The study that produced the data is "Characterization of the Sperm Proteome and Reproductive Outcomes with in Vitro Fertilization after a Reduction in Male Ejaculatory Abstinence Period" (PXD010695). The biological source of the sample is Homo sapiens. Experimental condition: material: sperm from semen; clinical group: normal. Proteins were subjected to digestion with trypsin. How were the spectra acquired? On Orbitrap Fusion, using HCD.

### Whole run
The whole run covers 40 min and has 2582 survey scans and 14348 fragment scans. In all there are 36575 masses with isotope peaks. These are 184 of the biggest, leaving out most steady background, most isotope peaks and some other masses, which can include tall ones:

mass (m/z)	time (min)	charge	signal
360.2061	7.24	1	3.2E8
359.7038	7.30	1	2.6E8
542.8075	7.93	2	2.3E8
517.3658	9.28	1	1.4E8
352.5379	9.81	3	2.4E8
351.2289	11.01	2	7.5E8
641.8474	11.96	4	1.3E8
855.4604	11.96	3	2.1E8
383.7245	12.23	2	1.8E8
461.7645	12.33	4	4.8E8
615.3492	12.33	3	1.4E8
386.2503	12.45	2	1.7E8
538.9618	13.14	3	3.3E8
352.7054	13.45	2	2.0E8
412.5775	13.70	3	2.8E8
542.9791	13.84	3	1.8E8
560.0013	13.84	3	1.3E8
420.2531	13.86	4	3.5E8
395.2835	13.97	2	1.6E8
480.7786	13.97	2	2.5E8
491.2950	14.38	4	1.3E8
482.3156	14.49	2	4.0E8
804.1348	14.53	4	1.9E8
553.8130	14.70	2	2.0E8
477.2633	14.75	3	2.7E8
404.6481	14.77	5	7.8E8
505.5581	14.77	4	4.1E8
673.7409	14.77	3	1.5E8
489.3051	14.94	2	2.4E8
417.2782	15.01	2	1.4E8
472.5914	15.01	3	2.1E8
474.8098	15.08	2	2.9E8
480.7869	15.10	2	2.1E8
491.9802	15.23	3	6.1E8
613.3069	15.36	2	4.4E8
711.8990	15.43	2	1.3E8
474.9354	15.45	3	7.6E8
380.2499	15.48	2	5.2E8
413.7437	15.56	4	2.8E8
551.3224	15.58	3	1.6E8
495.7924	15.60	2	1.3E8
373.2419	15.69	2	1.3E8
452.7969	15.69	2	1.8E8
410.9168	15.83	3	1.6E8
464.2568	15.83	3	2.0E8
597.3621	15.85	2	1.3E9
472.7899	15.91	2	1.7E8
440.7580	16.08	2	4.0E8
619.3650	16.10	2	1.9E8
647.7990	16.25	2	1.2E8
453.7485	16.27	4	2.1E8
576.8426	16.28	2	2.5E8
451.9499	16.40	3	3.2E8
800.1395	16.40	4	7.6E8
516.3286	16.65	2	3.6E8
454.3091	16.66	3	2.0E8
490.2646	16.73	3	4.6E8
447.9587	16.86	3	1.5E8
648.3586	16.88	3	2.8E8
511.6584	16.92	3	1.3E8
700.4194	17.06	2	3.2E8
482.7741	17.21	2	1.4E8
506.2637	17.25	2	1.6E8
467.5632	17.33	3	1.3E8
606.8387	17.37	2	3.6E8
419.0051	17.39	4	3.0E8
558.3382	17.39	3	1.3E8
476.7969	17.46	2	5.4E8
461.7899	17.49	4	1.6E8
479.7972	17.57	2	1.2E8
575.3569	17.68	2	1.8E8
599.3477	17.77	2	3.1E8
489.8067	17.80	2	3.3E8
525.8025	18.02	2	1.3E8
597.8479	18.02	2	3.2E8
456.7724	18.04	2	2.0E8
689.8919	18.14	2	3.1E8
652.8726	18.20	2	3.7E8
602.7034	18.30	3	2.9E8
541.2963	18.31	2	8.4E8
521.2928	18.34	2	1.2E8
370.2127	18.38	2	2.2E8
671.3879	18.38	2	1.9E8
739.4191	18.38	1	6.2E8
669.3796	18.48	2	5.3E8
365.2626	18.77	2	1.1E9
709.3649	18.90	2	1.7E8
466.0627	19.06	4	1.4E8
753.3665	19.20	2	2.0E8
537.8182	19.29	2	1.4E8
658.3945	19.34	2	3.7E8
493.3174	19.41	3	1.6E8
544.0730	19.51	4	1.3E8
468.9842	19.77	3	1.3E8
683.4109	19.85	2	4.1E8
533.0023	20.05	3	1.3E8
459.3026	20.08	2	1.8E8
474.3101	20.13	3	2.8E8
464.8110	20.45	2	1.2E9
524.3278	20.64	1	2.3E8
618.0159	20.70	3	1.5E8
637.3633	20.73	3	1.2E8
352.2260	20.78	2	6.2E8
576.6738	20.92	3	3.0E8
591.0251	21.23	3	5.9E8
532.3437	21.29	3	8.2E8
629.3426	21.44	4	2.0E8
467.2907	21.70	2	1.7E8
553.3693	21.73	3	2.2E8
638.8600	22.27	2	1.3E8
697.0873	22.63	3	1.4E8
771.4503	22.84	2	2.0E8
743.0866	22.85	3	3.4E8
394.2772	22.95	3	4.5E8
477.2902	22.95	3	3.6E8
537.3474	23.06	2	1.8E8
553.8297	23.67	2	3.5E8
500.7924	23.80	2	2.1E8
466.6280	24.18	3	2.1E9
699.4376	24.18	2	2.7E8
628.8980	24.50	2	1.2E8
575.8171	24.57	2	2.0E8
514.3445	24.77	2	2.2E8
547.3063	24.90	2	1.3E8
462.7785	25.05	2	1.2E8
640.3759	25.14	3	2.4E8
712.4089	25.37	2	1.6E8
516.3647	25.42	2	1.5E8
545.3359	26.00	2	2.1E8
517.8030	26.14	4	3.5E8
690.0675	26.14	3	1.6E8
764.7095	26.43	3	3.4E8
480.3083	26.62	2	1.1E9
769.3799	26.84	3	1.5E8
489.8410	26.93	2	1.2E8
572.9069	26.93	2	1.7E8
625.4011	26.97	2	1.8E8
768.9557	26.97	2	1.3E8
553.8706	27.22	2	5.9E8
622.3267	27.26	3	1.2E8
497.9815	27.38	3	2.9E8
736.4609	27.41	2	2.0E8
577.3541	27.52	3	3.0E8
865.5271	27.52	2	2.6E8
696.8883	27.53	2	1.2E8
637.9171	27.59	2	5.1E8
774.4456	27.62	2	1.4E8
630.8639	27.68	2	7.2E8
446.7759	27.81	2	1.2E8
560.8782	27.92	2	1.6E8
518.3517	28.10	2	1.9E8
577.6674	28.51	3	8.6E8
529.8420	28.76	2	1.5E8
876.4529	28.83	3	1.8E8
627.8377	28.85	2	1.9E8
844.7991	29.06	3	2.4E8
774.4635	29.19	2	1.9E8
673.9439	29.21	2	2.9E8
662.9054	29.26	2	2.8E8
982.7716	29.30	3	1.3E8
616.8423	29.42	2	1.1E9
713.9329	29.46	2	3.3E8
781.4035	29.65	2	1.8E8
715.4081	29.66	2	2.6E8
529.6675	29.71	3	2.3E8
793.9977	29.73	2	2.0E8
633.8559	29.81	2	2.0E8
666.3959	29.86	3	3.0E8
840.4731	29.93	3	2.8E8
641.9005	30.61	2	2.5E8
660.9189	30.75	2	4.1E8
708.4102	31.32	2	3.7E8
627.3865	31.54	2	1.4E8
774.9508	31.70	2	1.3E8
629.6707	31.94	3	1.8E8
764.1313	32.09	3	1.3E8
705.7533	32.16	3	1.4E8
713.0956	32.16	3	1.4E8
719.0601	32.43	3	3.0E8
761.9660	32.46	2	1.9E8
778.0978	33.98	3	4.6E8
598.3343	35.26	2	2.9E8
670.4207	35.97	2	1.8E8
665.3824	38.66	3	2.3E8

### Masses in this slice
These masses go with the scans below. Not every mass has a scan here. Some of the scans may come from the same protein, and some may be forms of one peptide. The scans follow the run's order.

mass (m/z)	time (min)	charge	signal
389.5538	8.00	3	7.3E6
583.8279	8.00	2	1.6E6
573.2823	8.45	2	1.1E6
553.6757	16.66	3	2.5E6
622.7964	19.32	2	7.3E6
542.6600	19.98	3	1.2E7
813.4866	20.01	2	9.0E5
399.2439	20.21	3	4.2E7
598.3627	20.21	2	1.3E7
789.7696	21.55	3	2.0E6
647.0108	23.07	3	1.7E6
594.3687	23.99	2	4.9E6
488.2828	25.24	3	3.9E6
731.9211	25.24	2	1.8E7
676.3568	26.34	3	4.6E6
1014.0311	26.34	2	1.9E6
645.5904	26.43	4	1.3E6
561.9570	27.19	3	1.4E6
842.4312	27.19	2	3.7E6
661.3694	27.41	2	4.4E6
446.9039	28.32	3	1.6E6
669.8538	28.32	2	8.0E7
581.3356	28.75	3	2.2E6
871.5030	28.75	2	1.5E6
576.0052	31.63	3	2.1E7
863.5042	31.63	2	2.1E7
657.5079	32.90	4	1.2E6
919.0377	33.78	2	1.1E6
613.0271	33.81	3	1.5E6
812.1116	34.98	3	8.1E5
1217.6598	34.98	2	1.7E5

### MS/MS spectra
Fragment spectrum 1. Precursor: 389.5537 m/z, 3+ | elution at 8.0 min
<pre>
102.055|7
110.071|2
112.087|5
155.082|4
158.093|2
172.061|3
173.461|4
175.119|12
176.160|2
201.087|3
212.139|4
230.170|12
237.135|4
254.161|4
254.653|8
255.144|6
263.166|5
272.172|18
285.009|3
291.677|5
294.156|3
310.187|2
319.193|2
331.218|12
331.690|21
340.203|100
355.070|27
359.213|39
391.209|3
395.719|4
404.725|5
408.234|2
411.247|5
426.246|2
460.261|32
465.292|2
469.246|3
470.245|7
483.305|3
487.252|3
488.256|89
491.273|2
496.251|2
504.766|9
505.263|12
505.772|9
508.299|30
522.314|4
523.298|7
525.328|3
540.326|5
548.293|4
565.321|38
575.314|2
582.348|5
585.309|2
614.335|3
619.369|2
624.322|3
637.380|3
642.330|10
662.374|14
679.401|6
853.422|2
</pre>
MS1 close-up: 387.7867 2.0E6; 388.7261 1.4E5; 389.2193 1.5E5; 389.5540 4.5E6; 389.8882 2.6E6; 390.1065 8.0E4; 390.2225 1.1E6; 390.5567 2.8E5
Assigned peaks: immonium E at 102.055 | immonium R-NH3 at 112.087 | int PG at 155.082 | y1-NH3 at 158.093 | y1 at 175.119 | tag ion at 230.170 | y2-H2O at 254.161 | y4-NH3 2+ at 254.653 | y2-NH3 at 255.144 | y4 2+ at 263.166 | y2 at 272.172 | y5 2+ at 291.677 | a1 at 331.218 | y6-NH3 2+ at 331.690 | y6 2+ at 340.203 | b1 at 359.213 | y7-H2O 2+ at 395.719 | y7 2+ at 404.725 | int PGPR at 408.234 | y3-NH3 at 411.247 | a2 at 460.261 | b2-H2O at 470.245 | b2 at 488.256 | y4-NH3 at 508.299 | y4 at 525.328 | y5-NH3 at 565.321 | y5 at 582.348 | b3 at 585.309 | a4 at 614.335 | b4-H2O at 624.322 | b4 at 642.330 | y6-NH3 at 662.374 | y6 at 679.401
Possible peptides:
1. (+229.16)-EEPGPRPR: 99%

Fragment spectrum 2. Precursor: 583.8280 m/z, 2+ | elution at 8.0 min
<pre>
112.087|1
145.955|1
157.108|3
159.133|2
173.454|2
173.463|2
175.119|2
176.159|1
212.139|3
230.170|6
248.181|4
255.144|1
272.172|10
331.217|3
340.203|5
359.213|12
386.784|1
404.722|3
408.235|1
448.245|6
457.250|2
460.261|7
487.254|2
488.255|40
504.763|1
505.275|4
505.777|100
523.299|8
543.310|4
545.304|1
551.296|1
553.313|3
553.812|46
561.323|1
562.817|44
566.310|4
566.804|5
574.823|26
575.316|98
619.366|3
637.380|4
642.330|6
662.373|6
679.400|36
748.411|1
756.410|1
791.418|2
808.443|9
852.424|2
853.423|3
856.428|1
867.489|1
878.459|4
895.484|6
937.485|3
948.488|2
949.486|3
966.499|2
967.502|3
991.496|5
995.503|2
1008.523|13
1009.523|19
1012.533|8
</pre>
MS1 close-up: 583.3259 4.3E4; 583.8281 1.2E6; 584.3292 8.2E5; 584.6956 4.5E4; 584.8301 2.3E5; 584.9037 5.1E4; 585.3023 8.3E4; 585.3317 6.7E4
Same neutral mass as scan 1, at another charge and at about the same time. Recurring here: that scan's b1, b2, b4, y1, y2, y6, y6 2+ and y7 2+.
Assigned peaks: immonium R-NH3 at 112.087 | y1-H2O at 157.108 | y1 at 175.119 | tag ion at 230.170 | y2-NH3 at 255.144 | y2 at 272.172 | a1 at 331.217 | y6 2+ at 340.203 | b1 at 359.213 | y7 2+ at 404.722 | int PGPR at 408.235 | b6 2+ at 448.245 | a2 at 460.261 | b2 at 488.255 | parent-H2O 2+ at 574.823 | parent-NH3 2+ at 575.316 | b4 at 642.330 | y6-NH3 at 662.373 | y6 at 679.400 | y7-NH3 at 791.418 | y7 at 808.443 | a6 at 867.489 | b6-NH3 at 878.459 | b6 at 895.484
Possible peptides:
1. (+229.16)-EEPGPRPR: 95%

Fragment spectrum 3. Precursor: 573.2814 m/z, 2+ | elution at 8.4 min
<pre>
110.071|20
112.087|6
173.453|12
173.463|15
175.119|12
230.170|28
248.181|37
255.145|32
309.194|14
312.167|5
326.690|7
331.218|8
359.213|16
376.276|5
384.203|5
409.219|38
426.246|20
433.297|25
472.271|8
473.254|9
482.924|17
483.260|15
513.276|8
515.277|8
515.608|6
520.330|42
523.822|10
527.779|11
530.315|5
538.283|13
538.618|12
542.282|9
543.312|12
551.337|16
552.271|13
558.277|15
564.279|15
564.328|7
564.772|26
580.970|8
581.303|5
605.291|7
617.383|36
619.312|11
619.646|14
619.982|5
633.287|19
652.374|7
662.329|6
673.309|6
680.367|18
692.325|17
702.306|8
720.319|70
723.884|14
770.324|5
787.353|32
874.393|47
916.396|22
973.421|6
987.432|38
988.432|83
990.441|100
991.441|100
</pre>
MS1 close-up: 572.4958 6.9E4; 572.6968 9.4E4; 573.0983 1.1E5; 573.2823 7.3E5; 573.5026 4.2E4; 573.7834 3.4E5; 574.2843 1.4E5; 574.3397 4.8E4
Assigned peaks: immonium R-NH3 at 112.087 | y1 at 175.119 | tag ion at 230.170 | y2-NH3 at 255.145 | y3-NH3 at 312.167 | a1 at 331.218 | b1 at 359.213 | y4-NH3 at 409.219 | y4 at 426.246 | b2 at 473.254 | y5 at 513.276 | parent-H2O 2+ at 564.279 | parent-NH3 2+ at 564.772 | a3 at 605.291 | b3 at 633.287 | y6 at 673.309 | a4 at 692.325 | b4-H2O at 702.306 | b4 at 720.319 | y7-NH3 at 770.324 | y7 at 787.353 | b6 at 874.393
Possible peptides:
1. (+229.16)-ENC(+57.02)SPGPR: 99%

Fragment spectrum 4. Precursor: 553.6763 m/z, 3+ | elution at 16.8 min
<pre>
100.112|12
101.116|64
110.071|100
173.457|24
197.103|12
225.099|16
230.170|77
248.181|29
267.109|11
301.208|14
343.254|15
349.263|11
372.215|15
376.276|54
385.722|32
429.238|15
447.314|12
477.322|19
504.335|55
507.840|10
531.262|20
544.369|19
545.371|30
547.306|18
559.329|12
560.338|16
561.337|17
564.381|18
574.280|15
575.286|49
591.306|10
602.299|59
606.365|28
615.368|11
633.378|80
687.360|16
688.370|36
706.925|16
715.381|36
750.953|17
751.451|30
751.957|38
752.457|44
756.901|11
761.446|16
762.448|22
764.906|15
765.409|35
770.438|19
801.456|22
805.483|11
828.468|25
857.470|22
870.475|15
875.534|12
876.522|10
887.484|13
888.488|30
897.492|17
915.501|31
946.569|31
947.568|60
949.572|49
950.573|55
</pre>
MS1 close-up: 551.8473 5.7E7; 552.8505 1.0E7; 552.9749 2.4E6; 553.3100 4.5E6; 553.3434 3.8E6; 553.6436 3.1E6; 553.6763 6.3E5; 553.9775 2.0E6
Assigned peaks: tag ion at 230.170 | y1 at 376.276 | y5 2+ at 507.840 | b3 at 531.262 | y6 2+ at 564.381
Possible peptides:
1. (+229.16)-EGDIPK(+229.16)SPK(+229.16) selected as M+1: 35%
2. (+229.16)-LESEHK(+229.16)TK(+229.16): 20%
More than one peptide fits the precursor and some of the fragments.

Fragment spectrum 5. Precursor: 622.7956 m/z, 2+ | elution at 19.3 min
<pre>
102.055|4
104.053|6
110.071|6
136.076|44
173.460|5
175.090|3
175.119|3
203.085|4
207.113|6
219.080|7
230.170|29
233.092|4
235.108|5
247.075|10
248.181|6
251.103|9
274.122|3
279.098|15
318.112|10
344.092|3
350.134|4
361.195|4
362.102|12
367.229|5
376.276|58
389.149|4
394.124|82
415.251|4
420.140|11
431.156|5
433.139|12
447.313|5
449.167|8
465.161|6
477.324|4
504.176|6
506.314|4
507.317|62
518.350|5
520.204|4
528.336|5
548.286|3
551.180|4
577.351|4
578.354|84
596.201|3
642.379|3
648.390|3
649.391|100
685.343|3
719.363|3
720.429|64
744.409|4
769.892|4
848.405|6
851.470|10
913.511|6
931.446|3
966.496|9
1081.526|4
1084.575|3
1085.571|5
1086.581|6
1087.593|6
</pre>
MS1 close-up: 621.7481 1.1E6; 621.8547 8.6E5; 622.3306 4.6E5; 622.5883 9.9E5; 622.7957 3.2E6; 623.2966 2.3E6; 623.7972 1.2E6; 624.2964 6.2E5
Assigned peaks: immonium M at 104.053 | immonium Y at 136.076 | int MA-CO at 175.090 | int MA at 203.085 | int DM-CO at 219.080 | tag ion at 230.170 | int DM at 247.075 | a2 at 251.103 | int MAA at 274.122 | b2 at 279.098 | int DMA at 318.112 | int DDM at 362.102 | y1 at 376.276 | int DMAA at 389.149 | b3 at 394.124 | int DDMA at 433.139 | y2 at 507.317 | y3 at 578.354 | b5 at 596.201 | y4 at 649.391 | y5 at 720.429 | y6 at 851.470 | y7 at 966.496 | y8 at 1081.526
Possible peptides:
1. YDDMAAAMK(+229.16): 99%

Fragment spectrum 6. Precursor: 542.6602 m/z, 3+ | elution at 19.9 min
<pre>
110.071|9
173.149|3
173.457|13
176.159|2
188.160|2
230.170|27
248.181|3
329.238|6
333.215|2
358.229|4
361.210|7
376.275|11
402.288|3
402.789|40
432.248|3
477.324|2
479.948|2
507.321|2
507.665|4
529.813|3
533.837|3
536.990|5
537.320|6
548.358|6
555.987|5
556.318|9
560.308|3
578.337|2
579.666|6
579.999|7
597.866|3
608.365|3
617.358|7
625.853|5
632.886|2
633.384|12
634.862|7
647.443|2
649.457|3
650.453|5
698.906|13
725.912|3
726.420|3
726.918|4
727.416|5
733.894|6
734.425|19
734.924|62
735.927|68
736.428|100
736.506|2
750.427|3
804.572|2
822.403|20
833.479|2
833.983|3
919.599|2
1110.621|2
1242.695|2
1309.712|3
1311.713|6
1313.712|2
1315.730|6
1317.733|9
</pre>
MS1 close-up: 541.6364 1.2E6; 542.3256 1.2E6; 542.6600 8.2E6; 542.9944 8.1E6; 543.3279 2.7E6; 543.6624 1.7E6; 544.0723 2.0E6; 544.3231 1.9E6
Assigned peaks: tag ion at 230.170 | a1 at 333.215 | b1 at 361.210 | y1 at 376.275 | y3 2+ at 402.789 | b2 at 432.248 | y5 2+ at 533.837 | parent-NH3 3+ at 536.990 | parent-NH3 3+ M+1 at 537.320 | b3 at 560.308 | y6 2+ at 597.866 | b7 2+ at 625.853 | y7 2+ at 633.384 | y3 at 804.572 | b5 at 822.403 | y4 at 919.599
Possible peptides:
1. (+229.16)-MAQFDAK(+229.16)K(+229.16): 99%

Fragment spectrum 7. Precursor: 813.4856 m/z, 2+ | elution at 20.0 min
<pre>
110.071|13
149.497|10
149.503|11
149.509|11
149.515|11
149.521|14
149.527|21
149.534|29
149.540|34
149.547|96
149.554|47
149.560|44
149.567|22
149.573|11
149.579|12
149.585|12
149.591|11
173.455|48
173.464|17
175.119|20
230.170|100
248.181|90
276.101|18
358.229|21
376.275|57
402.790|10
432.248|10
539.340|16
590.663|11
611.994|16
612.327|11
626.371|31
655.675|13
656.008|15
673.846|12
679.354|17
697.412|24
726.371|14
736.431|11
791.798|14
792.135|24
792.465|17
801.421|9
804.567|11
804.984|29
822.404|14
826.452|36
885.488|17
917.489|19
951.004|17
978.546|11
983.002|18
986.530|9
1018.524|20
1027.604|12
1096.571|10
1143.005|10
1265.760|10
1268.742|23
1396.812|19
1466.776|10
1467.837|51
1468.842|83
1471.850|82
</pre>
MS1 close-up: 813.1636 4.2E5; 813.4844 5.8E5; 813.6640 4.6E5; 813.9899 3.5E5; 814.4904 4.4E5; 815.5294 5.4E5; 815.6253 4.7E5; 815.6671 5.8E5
Same neutral mass as scan 6, at another charge and at about the same time. Recurring here: that scan's b2, b5, y1 and y3.
Assigned peaks: tag ion at 230.170 | y1 at 376.275 | b2 at 432.248 | y3 at 804.567 | b5 at 822.404 | y7 at 1265.760
Possible peptides:
1. (+229.16)-MAQFDAK(+229.16)K(+229.16): 90%

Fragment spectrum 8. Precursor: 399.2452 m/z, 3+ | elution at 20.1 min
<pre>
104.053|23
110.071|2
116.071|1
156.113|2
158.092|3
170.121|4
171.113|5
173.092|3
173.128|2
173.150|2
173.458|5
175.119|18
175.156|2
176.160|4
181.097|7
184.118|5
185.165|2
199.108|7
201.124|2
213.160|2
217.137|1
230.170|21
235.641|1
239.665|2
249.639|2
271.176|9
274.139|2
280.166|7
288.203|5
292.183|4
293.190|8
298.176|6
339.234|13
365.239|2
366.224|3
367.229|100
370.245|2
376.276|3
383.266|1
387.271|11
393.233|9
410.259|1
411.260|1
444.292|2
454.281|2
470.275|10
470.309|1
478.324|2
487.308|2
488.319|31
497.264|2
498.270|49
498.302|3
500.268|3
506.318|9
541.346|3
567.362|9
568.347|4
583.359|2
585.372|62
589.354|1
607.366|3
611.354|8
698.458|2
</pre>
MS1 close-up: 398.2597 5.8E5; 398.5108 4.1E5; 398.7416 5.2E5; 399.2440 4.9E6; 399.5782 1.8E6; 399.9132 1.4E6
Assigned peaks: immonium M at 104.053 | immonium H at 110.071 | y1-NH3 at 158.092 | int PT-CO at 171.113 | int TV-CO at 173.128 | y1 at 175.119 | int PT-H2O at 181.097 | b1 2+ at 184.118 | int VL-CO at 185.165 | int PT at 199.108 | int TV at 201.124 | int VL at 213.160 | tag ion at 230.170 | b2 2+ at 249.639 | y2-NH3 at 271.176 | int PTV-H2O at 280.166 | y2 at 288.203 | y5 2+ at 293.190 | int PTV at 298.176 | a1 at 339.234 | b1 at 367.229 | y3-NH3 at 370.245 | y3 at 387.271 | int LPTV at 411.260 | a2 at 470.275 | y4-H2O at 470.309 | y4 at 488.319 | b2 at 498.270 | y5-H2O at 567.362 | y5-NH3 at 568.347 | a3 at 583.359 | y5 at 585.372 | b3 at 611.354 | y6 at 698.458
Possible peptides:
1. (+229.16)-HMLPTVLR: 99%

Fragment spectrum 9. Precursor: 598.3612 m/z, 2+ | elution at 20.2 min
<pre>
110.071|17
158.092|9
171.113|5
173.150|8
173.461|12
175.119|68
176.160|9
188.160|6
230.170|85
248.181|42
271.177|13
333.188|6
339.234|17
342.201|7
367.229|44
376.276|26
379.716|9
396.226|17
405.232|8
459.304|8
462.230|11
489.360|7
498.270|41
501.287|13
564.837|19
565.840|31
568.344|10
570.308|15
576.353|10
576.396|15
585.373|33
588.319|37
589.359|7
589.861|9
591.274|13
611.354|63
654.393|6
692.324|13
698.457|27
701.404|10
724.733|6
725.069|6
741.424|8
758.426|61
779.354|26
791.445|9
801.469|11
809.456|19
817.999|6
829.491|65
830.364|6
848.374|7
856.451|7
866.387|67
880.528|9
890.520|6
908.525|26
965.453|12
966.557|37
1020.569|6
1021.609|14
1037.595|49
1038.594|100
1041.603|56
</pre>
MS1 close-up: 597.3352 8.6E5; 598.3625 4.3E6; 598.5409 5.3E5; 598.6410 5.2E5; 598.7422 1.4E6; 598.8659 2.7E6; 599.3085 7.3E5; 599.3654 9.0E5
Same neutral mass as scan 8, in a different charge state and at about the same time. Shared peaks include that scan's b1, b2, b3, y1, y5 and y6.
Assigned peaks: immonium H at 110.071 | y1-NH3 at 158.092 | y1 at 175.119 | tag ion at 230.170 | y2-NH3 at 271.177 | a1 at 339.234 | b1 at 367.229 | b5-H2O 2+ at 396.226 | b5 2+ at 405.232 | b2 at 498.270 | y5-NH3 at 568.344 | y5 at 585.373 | parent-H2O 2+ at 589.359 | parent-H2O 2+ M+1 at 589.861 | b3 at 611.354 | y6 at 698.457 | b5-H2O at 791.445 | b5 at 809.456 | y7 at 829.491 | a6 at 880.528 | b6-H2O at 890.520 | b6 at 908.525 | b7 at 1021.609
Possible peptides:
1. (+229.16)-HMLPTVLR: 99%
Likely co-fragmented peptide: (+229.16)-DGVSLGAVSSTEEASR, 3+, precursor 598.64. Ions: y3 at 333.188 | y4 at 462.230 | b3 at 501.287 | b4 at 588.319 | y5 at 591.274 | y6 at 692.324 | b5 at 701.404 | b6 at 758.426 | y7 at 779.354 | y8 at 866.387 | y9 at 965.453

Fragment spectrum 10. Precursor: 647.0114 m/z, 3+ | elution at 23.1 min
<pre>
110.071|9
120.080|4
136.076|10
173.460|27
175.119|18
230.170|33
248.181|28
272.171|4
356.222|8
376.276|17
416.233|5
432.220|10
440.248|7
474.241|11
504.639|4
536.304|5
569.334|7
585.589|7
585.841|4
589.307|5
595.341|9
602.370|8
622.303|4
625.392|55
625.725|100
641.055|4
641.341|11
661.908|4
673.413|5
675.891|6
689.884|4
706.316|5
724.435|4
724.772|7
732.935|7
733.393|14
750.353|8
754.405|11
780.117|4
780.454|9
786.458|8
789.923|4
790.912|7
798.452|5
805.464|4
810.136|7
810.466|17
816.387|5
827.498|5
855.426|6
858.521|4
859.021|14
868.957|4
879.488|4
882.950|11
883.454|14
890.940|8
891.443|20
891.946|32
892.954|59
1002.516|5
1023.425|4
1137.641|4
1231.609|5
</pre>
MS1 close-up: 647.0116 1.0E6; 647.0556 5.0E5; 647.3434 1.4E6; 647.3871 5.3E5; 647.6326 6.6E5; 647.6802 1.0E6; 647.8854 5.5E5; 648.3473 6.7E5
Assigned peaks: immonium F at 120.080 | y1 at 175.119 | tag ion at 230.170 | y4 at 432.220 | b2 at 474.241 | y9 2+ at 595.341 | parent-NH3 3+ at 641.341 | b8 2+ at 689.884 | y11 2+ at 733.393 | b4 at 750.353 | b9 2+ at 754.405 | b10 2+ at 789.923 | y12 2+ at 790.912 | b12 2+ at 882.950 | b12 2+ M+1 at 883.454
Possible peptides:
1. (+229.16)-EDFEASLK(+229.16)EAGER: 99%

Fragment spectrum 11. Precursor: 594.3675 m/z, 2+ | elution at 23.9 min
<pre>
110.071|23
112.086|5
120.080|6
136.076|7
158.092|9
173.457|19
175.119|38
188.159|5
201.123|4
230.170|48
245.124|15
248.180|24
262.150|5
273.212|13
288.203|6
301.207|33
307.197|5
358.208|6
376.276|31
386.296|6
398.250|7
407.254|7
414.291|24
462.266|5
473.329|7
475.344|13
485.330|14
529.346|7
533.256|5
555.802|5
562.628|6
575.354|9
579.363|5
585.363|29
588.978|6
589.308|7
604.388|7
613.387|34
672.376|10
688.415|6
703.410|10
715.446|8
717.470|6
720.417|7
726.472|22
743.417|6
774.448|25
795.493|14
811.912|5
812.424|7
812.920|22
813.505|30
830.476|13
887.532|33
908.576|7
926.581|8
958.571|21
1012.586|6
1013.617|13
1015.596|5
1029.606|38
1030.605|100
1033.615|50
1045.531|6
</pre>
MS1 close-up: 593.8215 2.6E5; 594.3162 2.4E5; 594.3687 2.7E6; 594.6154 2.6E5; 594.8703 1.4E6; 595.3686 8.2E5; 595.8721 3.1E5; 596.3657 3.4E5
Assigned peaks: immonium R-NH3 at 112.086 | y1-NH3 at 158.092 | y1 at 175.119 | int LS at 201.123 | tag ion at 230.170 | y2-NH3 at 245.124 | y2 at 262.150 | a1 at 273.212 | b1 at 301.207 | y3-NH3 at 358.208 | a2 at 386.296 | b2 at 414.291 | y4 at 462.266 | b3 at 485.330 | y5 at 575.354 | parent-H2O 2+ at 585.363 | b4 at 613.387 | y6 at 703.410 | b5 at 726.472 | y7 at 774.448 | b6-H2O at 795.493 | b6 at 813.505 | y8 at 887.532 | b7-H2O at 908.576 | b7 at 926.581 | b8 at 1013.617
Possible peptides:
1. (+229.16)-ALAQLSLSR: 99%

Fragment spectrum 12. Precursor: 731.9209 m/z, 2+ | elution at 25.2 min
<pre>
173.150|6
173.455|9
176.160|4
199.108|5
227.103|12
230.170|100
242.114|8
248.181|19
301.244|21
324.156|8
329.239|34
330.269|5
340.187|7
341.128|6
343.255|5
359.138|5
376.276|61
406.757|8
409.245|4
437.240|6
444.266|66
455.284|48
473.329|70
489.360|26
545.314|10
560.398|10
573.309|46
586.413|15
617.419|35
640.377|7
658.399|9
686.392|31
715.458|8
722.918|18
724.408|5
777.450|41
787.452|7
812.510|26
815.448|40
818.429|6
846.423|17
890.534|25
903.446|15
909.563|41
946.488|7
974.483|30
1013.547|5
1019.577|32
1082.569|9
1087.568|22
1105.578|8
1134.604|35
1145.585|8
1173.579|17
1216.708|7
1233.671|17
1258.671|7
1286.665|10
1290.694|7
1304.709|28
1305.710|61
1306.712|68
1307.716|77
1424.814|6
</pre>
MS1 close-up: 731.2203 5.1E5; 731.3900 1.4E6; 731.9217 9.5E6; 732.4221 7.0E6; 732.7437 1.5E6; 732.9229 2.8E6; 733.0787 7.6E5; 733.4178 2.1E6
Assigned peaks: tag ion at 230.170 | a1 at 301.244 | b1 at 329.239 | y1 at 376.276 | b2 at 444.266 | y2 at 489.360 | a3 at 545.314 | y3 at 560.398 | b3 at 573.309 | y4 at 617.419 | a4 at 658.399 | b4 at 686.392 | parent-H2O 2+ at 722.918 | y5 at 777.450 | a5 at 818.429 | b5 at 846.423 | y6 at 890.534 | b6 at 903.446 | a7 at 946.488 | b7 at 974.483 | y7 at 1019.577 | b8 at 1087.568 | y8 at 1134.604
Possible peptides:
1. (+229.16)-VDELC(+57.02)GALK(+229.16): 99%

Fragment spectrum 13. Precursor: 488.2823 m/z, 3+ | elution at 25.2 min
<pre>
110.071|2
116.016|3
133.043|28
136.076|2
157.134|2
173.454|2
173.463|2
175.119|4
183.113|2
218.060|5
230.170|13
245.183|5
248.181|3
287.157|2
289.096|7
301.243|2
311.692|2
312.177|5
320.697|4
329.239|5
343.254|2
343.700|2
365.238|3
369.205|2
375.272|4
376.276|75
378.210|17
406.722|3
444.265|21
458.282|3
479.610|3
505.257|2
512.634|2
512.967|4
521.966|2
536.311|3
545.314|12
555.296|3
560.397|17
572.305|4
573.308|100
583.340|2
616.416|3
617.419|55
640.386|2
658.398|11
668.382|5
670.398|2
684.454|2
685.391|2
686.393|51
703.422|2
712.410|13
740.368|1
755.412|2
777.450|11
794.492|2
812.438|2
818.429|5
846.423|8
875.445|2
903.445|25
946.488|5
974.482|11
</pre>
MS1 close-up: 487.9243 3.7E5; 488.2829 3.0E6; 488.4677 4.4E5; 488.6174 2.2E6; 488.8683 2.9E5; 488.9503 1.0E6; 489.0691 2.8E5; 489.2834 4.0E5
Same neutral mass as scan 12, at another charge and at about the same time. Recurring here: scan 12's b4, b5, b6, b7, y1, y3, y4 and y5.
Assigned peaks: immonium C(cam) at 133.043 | int C(+57.02)G at 218.060 | tag ion at 230.170 | y2 2+ at 245.183 | int C(+57.02)GA at 289.096 | a1 at 301.243 | b1 at 329.239 | y1 at 376.276 | b2 at 444.265 | a3 at 545.314 | b3-H2O at 555.296 | y3 at 560.397 | b3 at 573.308 | y4 at 617.419 | a4 at 658.398 | b4-H2O at 668.382 | b4 at 686.393 | y5 at 777.450 | a5 at 818.429 | b5 at 846.423 | a6 at 875.445 | b6 at 903.445 | a7 at 946.488 | b7 at 974.482
Possible peptides:
1. (+229.16)-VDELC(+57.02)GALK(+229.16): 99%

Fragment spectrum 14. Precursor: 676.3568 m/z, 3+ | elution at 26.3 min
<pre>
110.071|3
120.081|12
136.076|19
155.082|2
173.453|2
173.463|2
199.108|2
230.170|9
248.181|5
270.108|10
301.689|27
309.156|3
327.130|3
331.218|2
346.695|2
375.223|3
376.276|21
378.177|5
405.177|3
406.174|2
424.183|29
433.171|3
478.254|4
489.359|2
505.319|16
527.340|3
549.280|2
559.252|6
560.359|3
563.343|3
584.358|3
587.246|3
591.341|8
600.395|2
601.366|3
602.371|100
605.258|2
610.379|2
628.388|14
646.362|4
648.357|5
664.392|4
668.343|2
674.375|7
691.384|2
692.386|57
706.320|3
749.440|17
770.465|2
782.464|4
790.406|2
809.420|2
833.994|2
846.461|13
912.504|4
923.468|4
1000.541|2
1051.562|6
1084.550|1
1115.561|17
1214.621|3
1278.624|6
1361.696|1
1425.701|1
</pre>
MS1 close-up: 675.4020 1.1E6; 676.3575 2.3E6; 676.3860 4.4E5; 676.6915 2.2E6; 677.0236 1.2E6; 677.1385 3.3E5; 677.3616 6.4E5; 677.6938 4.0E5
Assigned peaks: immonium F at 120.081 | immonium Y at 136.076 | int PG at 155.082 | int TP at 199.108 | tag ion at 230.170 | int PGD at 270.108 | y3 2+ at 301.689 | int PGPG at 309.156 | int GPGD at 327.130 | b1 at 331.218 | y4 2+ at 375.223 | y1 at 376.276 | int PGPGD at 424.183 | int PGDY at 433.171 | b2 at 478.254 | y2 at 505.319 | b3-CH4SO at 527.340 | a3 at 563.343 | y3-H2O at 584.358 | int PGPGDY at 587.246 | b3 at 591.341 | y3 at 602.371 | b4-CH4SO at 628.388 | a4 at 664.392 | y10 2+ at 668.343 | b4-H2O at 674.375 | b4 at 692.386 | y4 at 749.440 | b6-CH4SO at 782.464 | b6 at 846.461 | y5 at 912.504 | b8 at 1000.541 | b9-CH4SO at 1051.562 | y7 at 1084.550 | b9 at 1115.561 | b10-CH4SO at 1214.621 | b10 at 1278.624 | b11-CH4SO at 1361.696 | b11 at 1425.701
Possible peptides:
1. (+229.16)-TM(+15.99)LTPGPGDYFPEK(+229.16): 99%

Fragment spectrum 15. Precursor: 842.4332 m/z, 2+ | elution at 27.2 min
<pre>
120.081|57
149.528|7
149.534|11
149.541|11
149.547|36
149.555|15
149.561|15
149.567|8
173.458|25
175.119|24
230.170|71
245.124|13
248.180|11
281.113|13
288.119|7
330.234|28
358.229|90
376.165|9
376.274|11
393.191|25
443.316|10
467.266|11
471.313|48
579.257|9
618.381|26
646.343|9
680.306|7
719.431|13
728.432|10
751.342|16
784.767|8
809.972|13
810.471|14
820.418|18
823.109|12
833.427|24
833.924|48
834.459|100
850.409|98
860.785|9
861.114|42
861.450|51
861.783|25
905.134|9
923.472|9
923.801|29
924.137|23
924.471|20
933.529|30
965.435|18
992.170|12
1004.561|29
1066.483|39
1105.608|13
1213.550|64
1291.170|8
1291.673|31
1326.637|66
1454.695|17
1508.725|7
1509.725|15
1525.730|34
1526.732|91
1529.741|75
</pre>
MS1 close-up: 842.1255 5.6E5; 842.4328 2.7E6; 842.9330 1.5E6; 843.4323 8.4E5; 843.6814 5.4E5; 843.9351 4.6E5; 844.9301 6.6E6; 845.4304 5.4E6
Assigned peaks: immonium F at 120.081 | y1 at 175.119 | tag ion at 230.170 | y2-NH3 at 245.124 | int TGE at 288.119 | a1 at 330.234 | b1 at 358.229 | y3-NH3 at 376.165 | y3 at 393.191 | a2 at 443.316 | b2 at 471.313 | y5 at 579.257 | b3 at 618.381 | y6 at 680.306 | b4 at 719.431 | y7 at 751.342 | parent-H2O 2+ at 833.427 | parent-NH3 2+ at 833.924 | b5 at 834.459 | y8 at 850.409 | b6 at 933.529 | y9 at 965.435 | b7 at 1004.561 | y10 at 1066.483 | b8 at 1105.608 | y11 at 1213.550 | b10 at 1291.673 | y12 at 1326.637
Possible peptides:
1. (+229.16)-QLFTDVATGEMSR: 99%

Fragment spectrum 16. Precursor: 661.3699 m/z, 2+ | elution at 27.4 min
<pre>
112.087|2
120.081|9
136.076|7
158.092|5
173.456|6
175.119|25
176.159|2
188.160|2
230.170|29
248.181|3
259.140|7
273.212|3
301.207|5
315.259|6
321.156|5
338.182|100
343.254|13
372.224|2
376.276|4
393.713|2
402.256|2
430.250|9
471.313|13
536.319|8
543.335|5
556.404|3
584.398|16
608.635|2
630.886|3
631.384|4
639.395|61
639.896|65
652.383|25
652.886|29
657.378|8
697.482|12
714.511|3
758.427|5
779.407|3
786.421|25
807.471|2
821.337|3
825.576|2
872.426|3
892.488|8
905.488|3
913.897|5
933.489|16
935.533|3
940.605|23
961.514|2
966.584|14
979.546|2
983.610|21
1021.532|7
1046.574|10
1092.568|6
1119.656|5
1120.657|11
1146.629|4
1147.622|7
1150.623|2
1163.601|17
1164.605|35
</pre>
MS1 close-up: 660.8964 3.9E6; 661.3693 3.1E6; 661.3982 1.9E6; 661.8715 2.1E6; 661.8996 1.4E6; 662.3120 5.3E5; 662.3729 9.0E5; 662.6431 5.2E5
Assigned peaks: immonium R-NH3 at 112.087 | immonium F at 120.081 | y1-NH3 at 158.092 | y1 at 175.119 | tag ion at 230.170 | y2-NH3 at 259.140 | a1 at 273.212 | b1 at 301.207 | y3-NH3 at 372.224 | a2 at 402.256 | b2 at 430.250 | y4 at 536.319 | b3 at 543.335 | b4 at 657.378 | a5 at 758.427 | y6 at 779.407 | b5 at 786.421 | y7 at 892.488 | a6 at 905.488 | b6 at 933.489 | y8 at 1021.532 | b7 at 1046.574 | b8 at 1147.622
Possible peptides:
1. (+229.16)-AELNEFLTR: 99%

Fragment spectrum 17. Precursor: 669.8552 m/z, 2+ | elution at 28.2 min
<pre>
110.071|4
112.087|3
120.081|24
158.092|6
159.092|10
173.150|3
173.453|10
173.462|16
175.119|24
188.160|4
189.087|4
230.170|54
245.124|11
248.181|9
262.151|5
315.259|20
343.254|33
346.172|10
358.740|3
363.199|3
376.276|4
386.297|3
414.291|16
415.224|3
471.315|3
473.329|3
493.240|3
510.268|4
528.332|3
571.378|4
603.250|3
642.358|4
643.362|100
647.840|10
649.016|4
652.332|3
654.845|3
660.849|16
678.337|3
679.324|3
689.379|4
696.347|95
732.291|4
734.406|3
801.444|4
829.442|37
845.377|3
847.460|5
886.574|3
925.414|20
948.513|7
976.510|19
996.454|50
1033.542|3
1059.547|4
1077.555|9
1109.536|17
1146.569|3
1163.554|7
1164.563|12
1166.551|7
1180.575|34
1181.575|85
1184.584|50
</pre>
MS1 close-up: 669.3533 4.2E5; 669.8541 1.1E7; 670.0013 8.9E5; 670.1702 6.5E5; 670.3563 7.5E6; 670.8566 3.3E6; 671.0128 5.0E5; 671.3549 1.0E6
Assigned peaks: immonium R-NH3 at 112.087 | immonium F at 120.081 | y1-NH3 at 158.092 | immonium W at 159.092 | y1 at 175.119 | int TS at 189.087 | tag ion at 230.170 | y2-NH3 at 245.124 | y2 at 262.151 | a1 at 315.259 | b1 at 343.254 | y3-NH3 at 346.172 | y3 at 363.199 | a2 at 386.297 | b2 at 414.291 | b3 at 471.315 | y4-NH3 at 493.240 | y4 at 510.268 | b4 at 528.332 | b5 at 643.362 | parent-H2O 2+ at 660.849 | y5-H2O at 678.337 | y5-NH3 at 679.324 | y5 at 696.347 | a6 at 801.444 | b6 at 829.442 | y8 at 925.414 | a7 at 948.513 | b7 at 976.510 | y9 at 996.454 | b8-H2O at 1059.547 | b8 at 1077.555 | b9-H2O at 1146.569
Possible peptides:
1. (+229.16)-LAGGDWFTSR: 99%

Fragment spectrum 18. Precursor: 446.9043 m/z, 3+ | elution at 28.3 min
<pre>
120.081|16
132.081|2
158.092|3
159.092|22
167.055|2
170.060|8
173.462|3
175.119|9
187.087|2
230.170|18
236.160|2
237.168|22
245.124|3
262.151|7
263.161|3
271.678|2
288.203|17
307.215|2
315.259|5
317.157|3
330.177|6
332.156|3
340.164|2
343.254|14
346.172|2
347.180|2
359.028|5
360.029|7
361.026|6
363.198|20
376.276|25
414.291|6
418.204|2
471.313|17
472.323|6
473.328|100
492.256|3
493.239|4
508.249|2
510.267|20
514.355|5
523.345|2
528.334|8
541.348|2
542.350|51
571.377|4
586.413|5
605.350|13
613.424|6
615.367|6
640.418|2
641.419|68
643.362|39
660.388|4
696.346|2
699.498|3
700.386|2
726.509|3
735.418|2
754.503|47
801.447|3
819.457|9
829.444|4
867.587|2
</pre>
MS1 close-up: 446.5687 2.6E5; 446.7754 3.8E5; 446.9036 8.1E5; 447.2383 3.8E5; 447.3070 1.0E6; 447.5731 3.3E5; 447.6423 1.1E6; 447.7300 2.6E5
The same neutral mass as scan 17, in a different charge state and at about the same time. Recurring here: that scan's b4, b5, b6, y1, y2, y3, y4 and y5.
Assigned peaks: immonium F at 120.081 | y1-NH3 at 158.092 | immonium W at 159.092 | y1 at 175.119 | tag ion at 230.170 | y2-NH3 at 245.124 | y2 at 262.151 | a1 at 315.259 | y5-NH3 2+ at 340.164 | b1 at 343.254 | y3-NH3 at 346.172 | y3 at 363.198 | b2 at 414.291 | b3 at 471.313 | y4-H2O at 492.256 | y4-NH3 at 493.239 | y4 at 510.267 | b4 at 528.334 | a5 at 615.367 | b5 at 643.362 | y5 at 696.346 | a6 at 801.447 | b6 at 829.444
Possible peptides:
1. (+229.16)-LAGGDWFTSR: 99%

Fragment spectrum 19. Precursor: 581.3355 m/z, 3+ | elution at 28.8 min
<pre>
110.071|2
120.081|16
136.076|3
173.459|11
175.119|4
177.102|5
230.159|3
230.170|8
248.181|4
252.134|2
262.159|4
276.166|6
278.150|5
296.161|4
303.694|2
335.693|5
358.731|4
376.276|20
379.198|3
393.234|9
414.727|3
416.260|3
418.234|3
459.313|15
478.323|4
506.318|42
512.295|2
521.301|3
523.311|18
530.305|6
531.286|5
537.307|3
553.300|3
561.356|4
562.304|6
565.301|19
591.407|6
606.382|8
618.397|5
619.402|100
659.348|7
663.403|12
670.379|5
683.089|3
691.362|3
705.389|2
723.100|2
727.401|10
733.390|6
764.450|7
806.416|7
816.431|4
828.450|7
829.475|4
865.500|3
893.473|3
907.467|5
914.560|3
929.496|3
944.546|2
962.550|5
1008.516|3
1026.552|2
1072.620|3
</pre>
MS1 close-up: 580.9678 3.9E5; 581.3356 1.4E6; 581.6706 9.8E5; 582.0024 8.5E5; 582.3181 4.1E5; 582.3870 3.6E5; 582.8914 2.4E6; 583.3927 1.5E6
Assigned peaks: immonium F at 120.081 | immonium Y at 136.076 | y2-CH4SO 2+ at 230.159 | tag ion at 230.170 | y2 2+ at 262.159 | int PPT-H2O at 278.150 | int PPT at 296.161 | y3-CH4SO 2+ at 303.694 | y3 2+ at 335.693 | y1 at 376.276 | b1 at 393.234 | y5 2+ at 414.727 | y2-CH4SO at 459.313 | a2 at 478.323 | b2 at 506.318 | y2 at 523.311 | y8-CH4SO 2+ at 530.305 | y8-H2O 2+ at 553.300 | y8 2+ at 562.304 | a3 at 591.407 | y3-CH4SO at 606.382 | b3 at 619.402 | y4-CH4SO at 663.403 | y3 at 670.379 | y4 at 727.401 | y5-CH4SO at 764.450 | y5 at 828.450 | y6-CH4SO at 865.500 | b6 at 914.560 | y6 at 929.496 | y7-CH4SO at 962.550 | y7 at 1026.552 | b8 at 1072.620
Possible peptides:
1. (+229.16)-YLIPPTTGFM(+15.99)K(+229.16): 99%

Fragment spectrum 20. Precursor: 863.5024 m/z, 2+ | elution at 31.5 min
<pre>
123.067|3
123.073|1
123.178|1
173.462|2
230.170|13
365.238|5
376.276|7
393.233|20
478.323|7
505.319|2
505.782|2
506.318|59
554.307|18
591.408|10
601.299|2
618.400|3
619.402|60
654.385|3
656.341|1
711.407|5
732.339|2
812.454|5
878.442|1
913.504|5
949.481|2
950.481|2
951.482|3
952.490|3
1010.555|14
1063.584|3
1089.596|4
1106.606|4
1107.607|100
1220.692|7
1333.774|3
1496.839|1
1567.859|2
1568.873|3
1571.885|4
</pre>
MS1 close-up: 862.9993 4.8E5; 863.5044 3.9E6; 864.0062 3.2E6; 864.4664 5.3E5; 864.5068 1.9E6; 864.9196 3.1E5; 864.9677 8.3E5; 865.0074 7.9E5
Compared with scan 19, this peptide measures about 15.99 Da lighter. Shared peaks include that scan's b1, b2, b3 and y1. Shifted by that mass: that scan's y3 to 654.385, y4 to 711.407, y5 to 812.454, y6 to 913.504, y7 to 1010.555.
Assigned peaks: tag ion at 230.170 | a1 at 365.238 | y1 at 376.276 | b1 at 393.233 | a2 at 478.323 | y7 2+ at 505.782 | b2 at 506.318 | y8 2+ at 554.307 | a3 at 591.408 | int PPTTGF at 601.299 | b3 at 619.402 | y3 at 654.385 | y4 at 711.407 | y5 at 812.454 | y6 at 913.504 | y7 at 1010.555 | y8-H2O at 1089.596 | y8 at 1107.607 | y9 at 1220.692 | y10 at 1333.774
Possible peptides:
1. (+229.16)-YLIPPTTGFMK(+229.16): 99%

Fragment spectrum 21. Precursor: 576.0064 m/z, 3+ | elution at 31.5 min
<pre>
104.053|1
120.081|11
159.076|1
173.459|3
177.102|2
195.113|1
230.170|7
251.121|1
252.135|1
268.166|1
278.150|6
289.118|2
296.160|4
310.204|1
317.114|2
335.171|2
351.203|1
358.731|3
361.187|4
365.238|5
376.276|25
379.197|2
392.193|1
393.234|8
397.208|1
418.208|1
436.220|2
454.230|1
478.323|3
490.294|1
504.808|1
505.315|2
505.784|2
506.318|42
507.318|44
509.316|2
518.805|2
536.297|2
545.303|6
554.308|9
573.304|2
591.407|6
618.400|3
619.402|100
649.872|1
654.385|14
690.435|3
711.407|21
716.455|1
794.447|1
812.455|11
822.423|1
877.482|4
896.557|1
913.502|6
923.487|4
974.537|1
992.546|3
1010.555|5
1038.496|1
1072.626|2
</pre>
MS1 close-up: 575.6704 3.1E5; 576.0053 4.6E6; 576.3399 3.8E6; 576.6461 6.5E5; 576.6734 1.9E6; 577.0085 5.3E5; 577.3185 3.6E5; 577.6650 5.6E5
The same neutral mass as scan 20, at another charge and at about the same time. Shared peaks include that scan's y1, y3, y4, y5, y6, y7, y7 2+ and y8 2+.
Assigned peaks: immonium M at 104.053 | immonium F at 120.081 | int TG at 159.076 | int PP at 195.113 | tag ion at 230.170 | int PPT-H2O at 278.150 | int PPT at 296.160 | a1 at 365.238 | y1 at 376.276 | b1 at 393.234 | int PPTT at 397.208 | int PPTTG at 454.230 | a2 at 478.323 | y2-NH3 at 490.294 | y7 2+ at 505.784 | b2 at 506.318 | y2 at 507.318 | y8-H2O 2+ at 545.303 | y8 2+ at 554.308 | a3 at 591.407 | b3 at 619.402 | y3 at 654.385 | y4 at 711.407 | b4 at 716.455 | y5-H2O at 794.447 | y5 at 812.455 | y6 at 913.502 | y7-H2O at 992.546 | y7 at 1010.555 | b8 at 1072.626
Possible peptides:
1. (+229.16)-YLIPPTTGFMK(+229.16): 99%

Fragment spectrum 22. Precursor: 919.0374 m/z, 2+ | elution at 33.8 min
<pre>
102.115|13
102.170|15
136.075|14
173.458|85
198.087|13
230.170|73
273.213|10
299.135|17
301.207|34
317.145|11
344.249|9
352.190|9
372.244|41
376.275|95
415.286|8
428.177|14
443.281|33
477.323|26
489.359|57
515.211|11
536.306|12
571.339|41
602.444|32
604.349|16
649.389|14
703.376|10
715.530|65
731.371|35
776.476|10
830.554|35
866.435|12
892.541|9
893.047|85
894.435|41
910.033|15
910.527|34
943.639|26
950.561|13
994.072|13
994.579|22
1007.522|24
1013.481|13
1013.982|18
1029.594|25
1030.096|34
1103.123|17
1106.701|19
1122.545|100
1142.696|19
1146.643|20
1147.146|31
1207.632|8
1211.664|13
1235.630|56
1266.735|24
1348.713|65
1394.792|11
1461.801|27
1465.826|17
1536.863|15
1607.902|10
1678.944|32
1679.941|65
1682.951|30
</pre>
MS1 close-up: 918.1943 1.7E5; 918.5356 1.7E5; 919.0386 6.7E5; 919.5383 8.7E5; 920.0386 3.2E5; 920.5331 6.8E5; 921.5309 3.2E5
Assigned peaks: immonium Y at 136.075 | tag ion at 230.170 | a1 at 273.213 | b1 at 301.207 | a2 at 344.249 | b2 at 372.244 | y1 at 376.275 | a3 at 415.286 | b3 at 443.281 | y2 at 489.359 | b4 at 571.339 | y3 at 602.444 | a5 at 703.376 | y4 at 715.530 | b5 at 731.371 | y5 at 830.554 | a6 at 866.435 | b6 at 894.435 | parent-H2O 2+ at 910.033 | parent-NH3 2+ at 910.527 | y6 at 943.639 | b7 at 1007.522 | y7 at 1106.701 | b8 at 1122.545 | a9 at 1207.632 | b9 at 1235.630 | y8 at 1266.735 | b10 at 1348.713 | y9 at 1394.792 | b11 at 1461.801 | y10 at 1465.826 | y11 at 1536.863
Possible peptides:
1. (+229.16)-AAAQC(+57.02)YIDLIIK(+229.16): 99%

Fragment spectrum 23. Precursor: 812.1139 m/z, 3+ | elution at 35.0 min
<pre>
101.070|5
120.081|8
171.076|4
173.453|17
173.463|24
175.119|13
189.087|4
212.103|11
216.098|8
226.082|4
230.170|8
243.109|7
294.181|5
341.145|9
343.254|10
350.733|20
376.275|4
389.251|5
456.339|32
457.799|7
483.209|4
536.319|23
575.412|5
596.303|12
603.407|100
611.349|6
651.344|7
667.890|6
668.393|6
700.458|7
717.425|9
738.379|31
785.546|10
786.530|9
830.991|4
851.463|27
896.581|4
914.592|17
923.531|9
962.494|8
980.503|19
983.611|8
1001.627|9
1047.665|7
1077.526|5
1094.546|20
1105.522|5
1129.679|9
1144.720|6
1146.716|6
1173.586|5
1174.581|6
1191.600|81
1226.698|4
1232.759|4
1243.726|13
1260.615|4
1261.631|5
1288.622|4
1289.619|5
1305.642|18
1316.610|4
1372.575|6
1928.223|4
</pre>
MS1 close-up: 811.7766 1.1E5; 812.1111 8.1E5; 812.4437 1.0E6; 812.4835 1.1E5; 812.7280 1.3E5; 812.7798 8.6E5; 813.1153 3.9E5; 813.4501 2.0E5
Assigned peaks: immonium Q at 101.070 | immonium F at 120.081 | int TS-H2O at 171.076 | y1 at 175.119 | int TS at 189.087 | int NP at 212.103 | int SQ at 216.098 | tag ion at 230.170 | int QN at 243.109 | int PNE at 341.145 | b1 at 343.254 | y3 at 389.251 | b2 at 456.339 | y4 at 536.319 | a3 at 575.412 | y10 2+ at 596.303 | b3 at 603.407 | y5 at 651.344 | b4 at 700.458 | y6 at 738.379 | y7 at 851.463 | b6-H2O at 896.581 | b6 at 914.592 | y8-H2O at 962.494 | y8 at 980.503 | b7-H2O at 983.611 | b7 at 1001.627 | y9-NH3 at 1077.526 | y9 at 1094.546 | b8 at 1129.679 | y10-H2O at 1173.586 | y10-NH3 at 1174.581 | y10 at 1191.600 | b9-NH3 at 1226.698 | b9 at 1243.726 | y11-NH3 at 1288.622 | y11-NH3 M+1 at 1289.619 | y11 at 1305.642
Possible peptides:
1. (+229.16)-LIFPITSQNPNELSDFTLR: 99%

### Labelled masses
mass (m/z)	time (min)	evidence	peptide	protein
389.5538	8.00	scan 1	(+229.16)-EEPGPRPR	SSH3
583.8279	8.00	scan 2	(+229.16)-EEPGPRPR	SSH3
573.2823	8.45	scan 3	(+229.16)-ENC(+57.02)SPGPR	CIMAP1A
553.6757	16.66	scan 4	(+229.16)-EGDIPK(+229.16)SPK(+229.16) selected as M+1 (only a guess)	TXNDC2, if the peptide is right
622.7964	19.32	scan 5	YDDMAAAMK(+229.16)	YWHAG (or a close relative)
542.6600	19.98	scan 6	(+229.16)-MAQFDAK(+229.16)K(+229.16)	EEF1G
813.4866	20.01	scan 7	(+229.16)-MAQFDAK(+229.16)K(+229.16)	EEF1G
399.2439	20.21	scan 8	(+229.16)-HMLPTVLR	PPP2R1A
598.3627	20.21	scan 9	(+229.16)-HMLPTVLR	PPP2R1A
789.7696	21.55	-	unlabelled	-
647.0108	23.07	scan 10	(+229.16)-EDFEASLK(+229.16)EAGER	TXNDC2
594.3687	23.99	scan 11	(+229.16)-ALAQLSLSR	NAPRT
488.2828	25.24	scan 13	(+229.16)-VDELC(+57.02)GALK(+229.16)	TXNDC2
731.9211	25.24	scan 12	(+229.16)-VDELC(+57.02)GALK(+229.16)	TXNDC2
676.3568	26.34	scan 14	(+229.16)-TM(+15.99)LTPGPGDYFPEK(+229.16)	CIMAP1A
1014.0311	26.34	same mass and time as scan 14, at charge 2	(+229.16)-TM(+15.99)LTPGPGDYFPEK(+229.16)	CIMAP1A
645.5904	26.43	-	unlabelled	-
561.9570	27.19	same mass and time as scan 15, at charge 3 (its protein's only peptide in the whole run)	(+229.16)-QLFTDVATGEMSR	TTC27 (rests on one peptide)
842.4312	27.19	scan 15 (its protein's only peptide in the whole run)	(+229.16)-QLFTDVATGEMSR	TTC27 (rests on one peptide)
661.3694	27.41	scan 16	(+229.16)-AELNEFLTR	RPS3
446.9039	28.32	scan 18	(+229.16)-LAGGDWFTSR	PPP2R1A
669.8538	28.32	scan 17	(+229.16)-LAGGDWFTSR	PPP2R1A
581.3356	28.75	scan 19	(+229.16)-YLIPPTTGFM(+15.99)K(+229.16)	CIMAP1A
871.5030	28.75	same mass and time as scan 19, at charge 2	(+229.16)-YLIPPTTGFM(+15.99)K(+229.16)	CIMAP1A
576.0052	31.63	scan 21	(+229.16)-YLIPPTTGFMK(+229.16)	CIMAP1A
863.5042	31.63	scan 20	(+229.16)-YLIPPTTGFMK(+229.16)	CIMAP1A
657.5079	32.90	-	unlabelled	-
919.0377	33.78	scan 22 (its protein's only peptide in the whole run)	(+229.16)-AAAQC(+57.02)YIDLIIK(+229.16)	COPB1 (rests on one peptide)
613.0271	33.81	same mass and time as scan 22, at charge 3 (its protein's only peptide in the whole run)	(+229.16)-AAAQC(+57.02)YIDLIIK(+229.16)	COPB1 (rests on one peptide)
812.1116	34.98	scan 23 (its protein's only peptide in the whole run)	(+229.16)-LIFPITSQNPNELSDFTLR	SH3BP4 (rests on one peptide)
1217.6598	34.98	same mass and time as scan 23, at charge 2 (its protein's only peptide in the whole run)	(+229.16)-LIFPITSQNPNELSDFTLR	SH3BP4 (rests on one peptide)

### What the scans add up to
- Scans 3, 14, 19, 20 and 21: 3 peptides of Ciliary microtubule associated protein 1A (CIMAP1A, Q96PU9). These scans cover residues 30-40, 62-69 and 97-110 of its 254 residues.
- Scans 8, 9, 17 and 18: 2 peptides of Serine/threonine-protein phosphatase 2A 65 kDa regulatory subunit A alpha isoform (PPP2R1A, P30153). These scans cover residues 135-144 and 520-527 of its 589 residues.
- Scans 10, 12 and 13: 2 peptides of Thioredoxin domain-containing protein 2 (TXNDC2, Q86VQ3). These scans cover residues 457-469 and 534-542 of its 553 residues. Scan 4 may belong here too.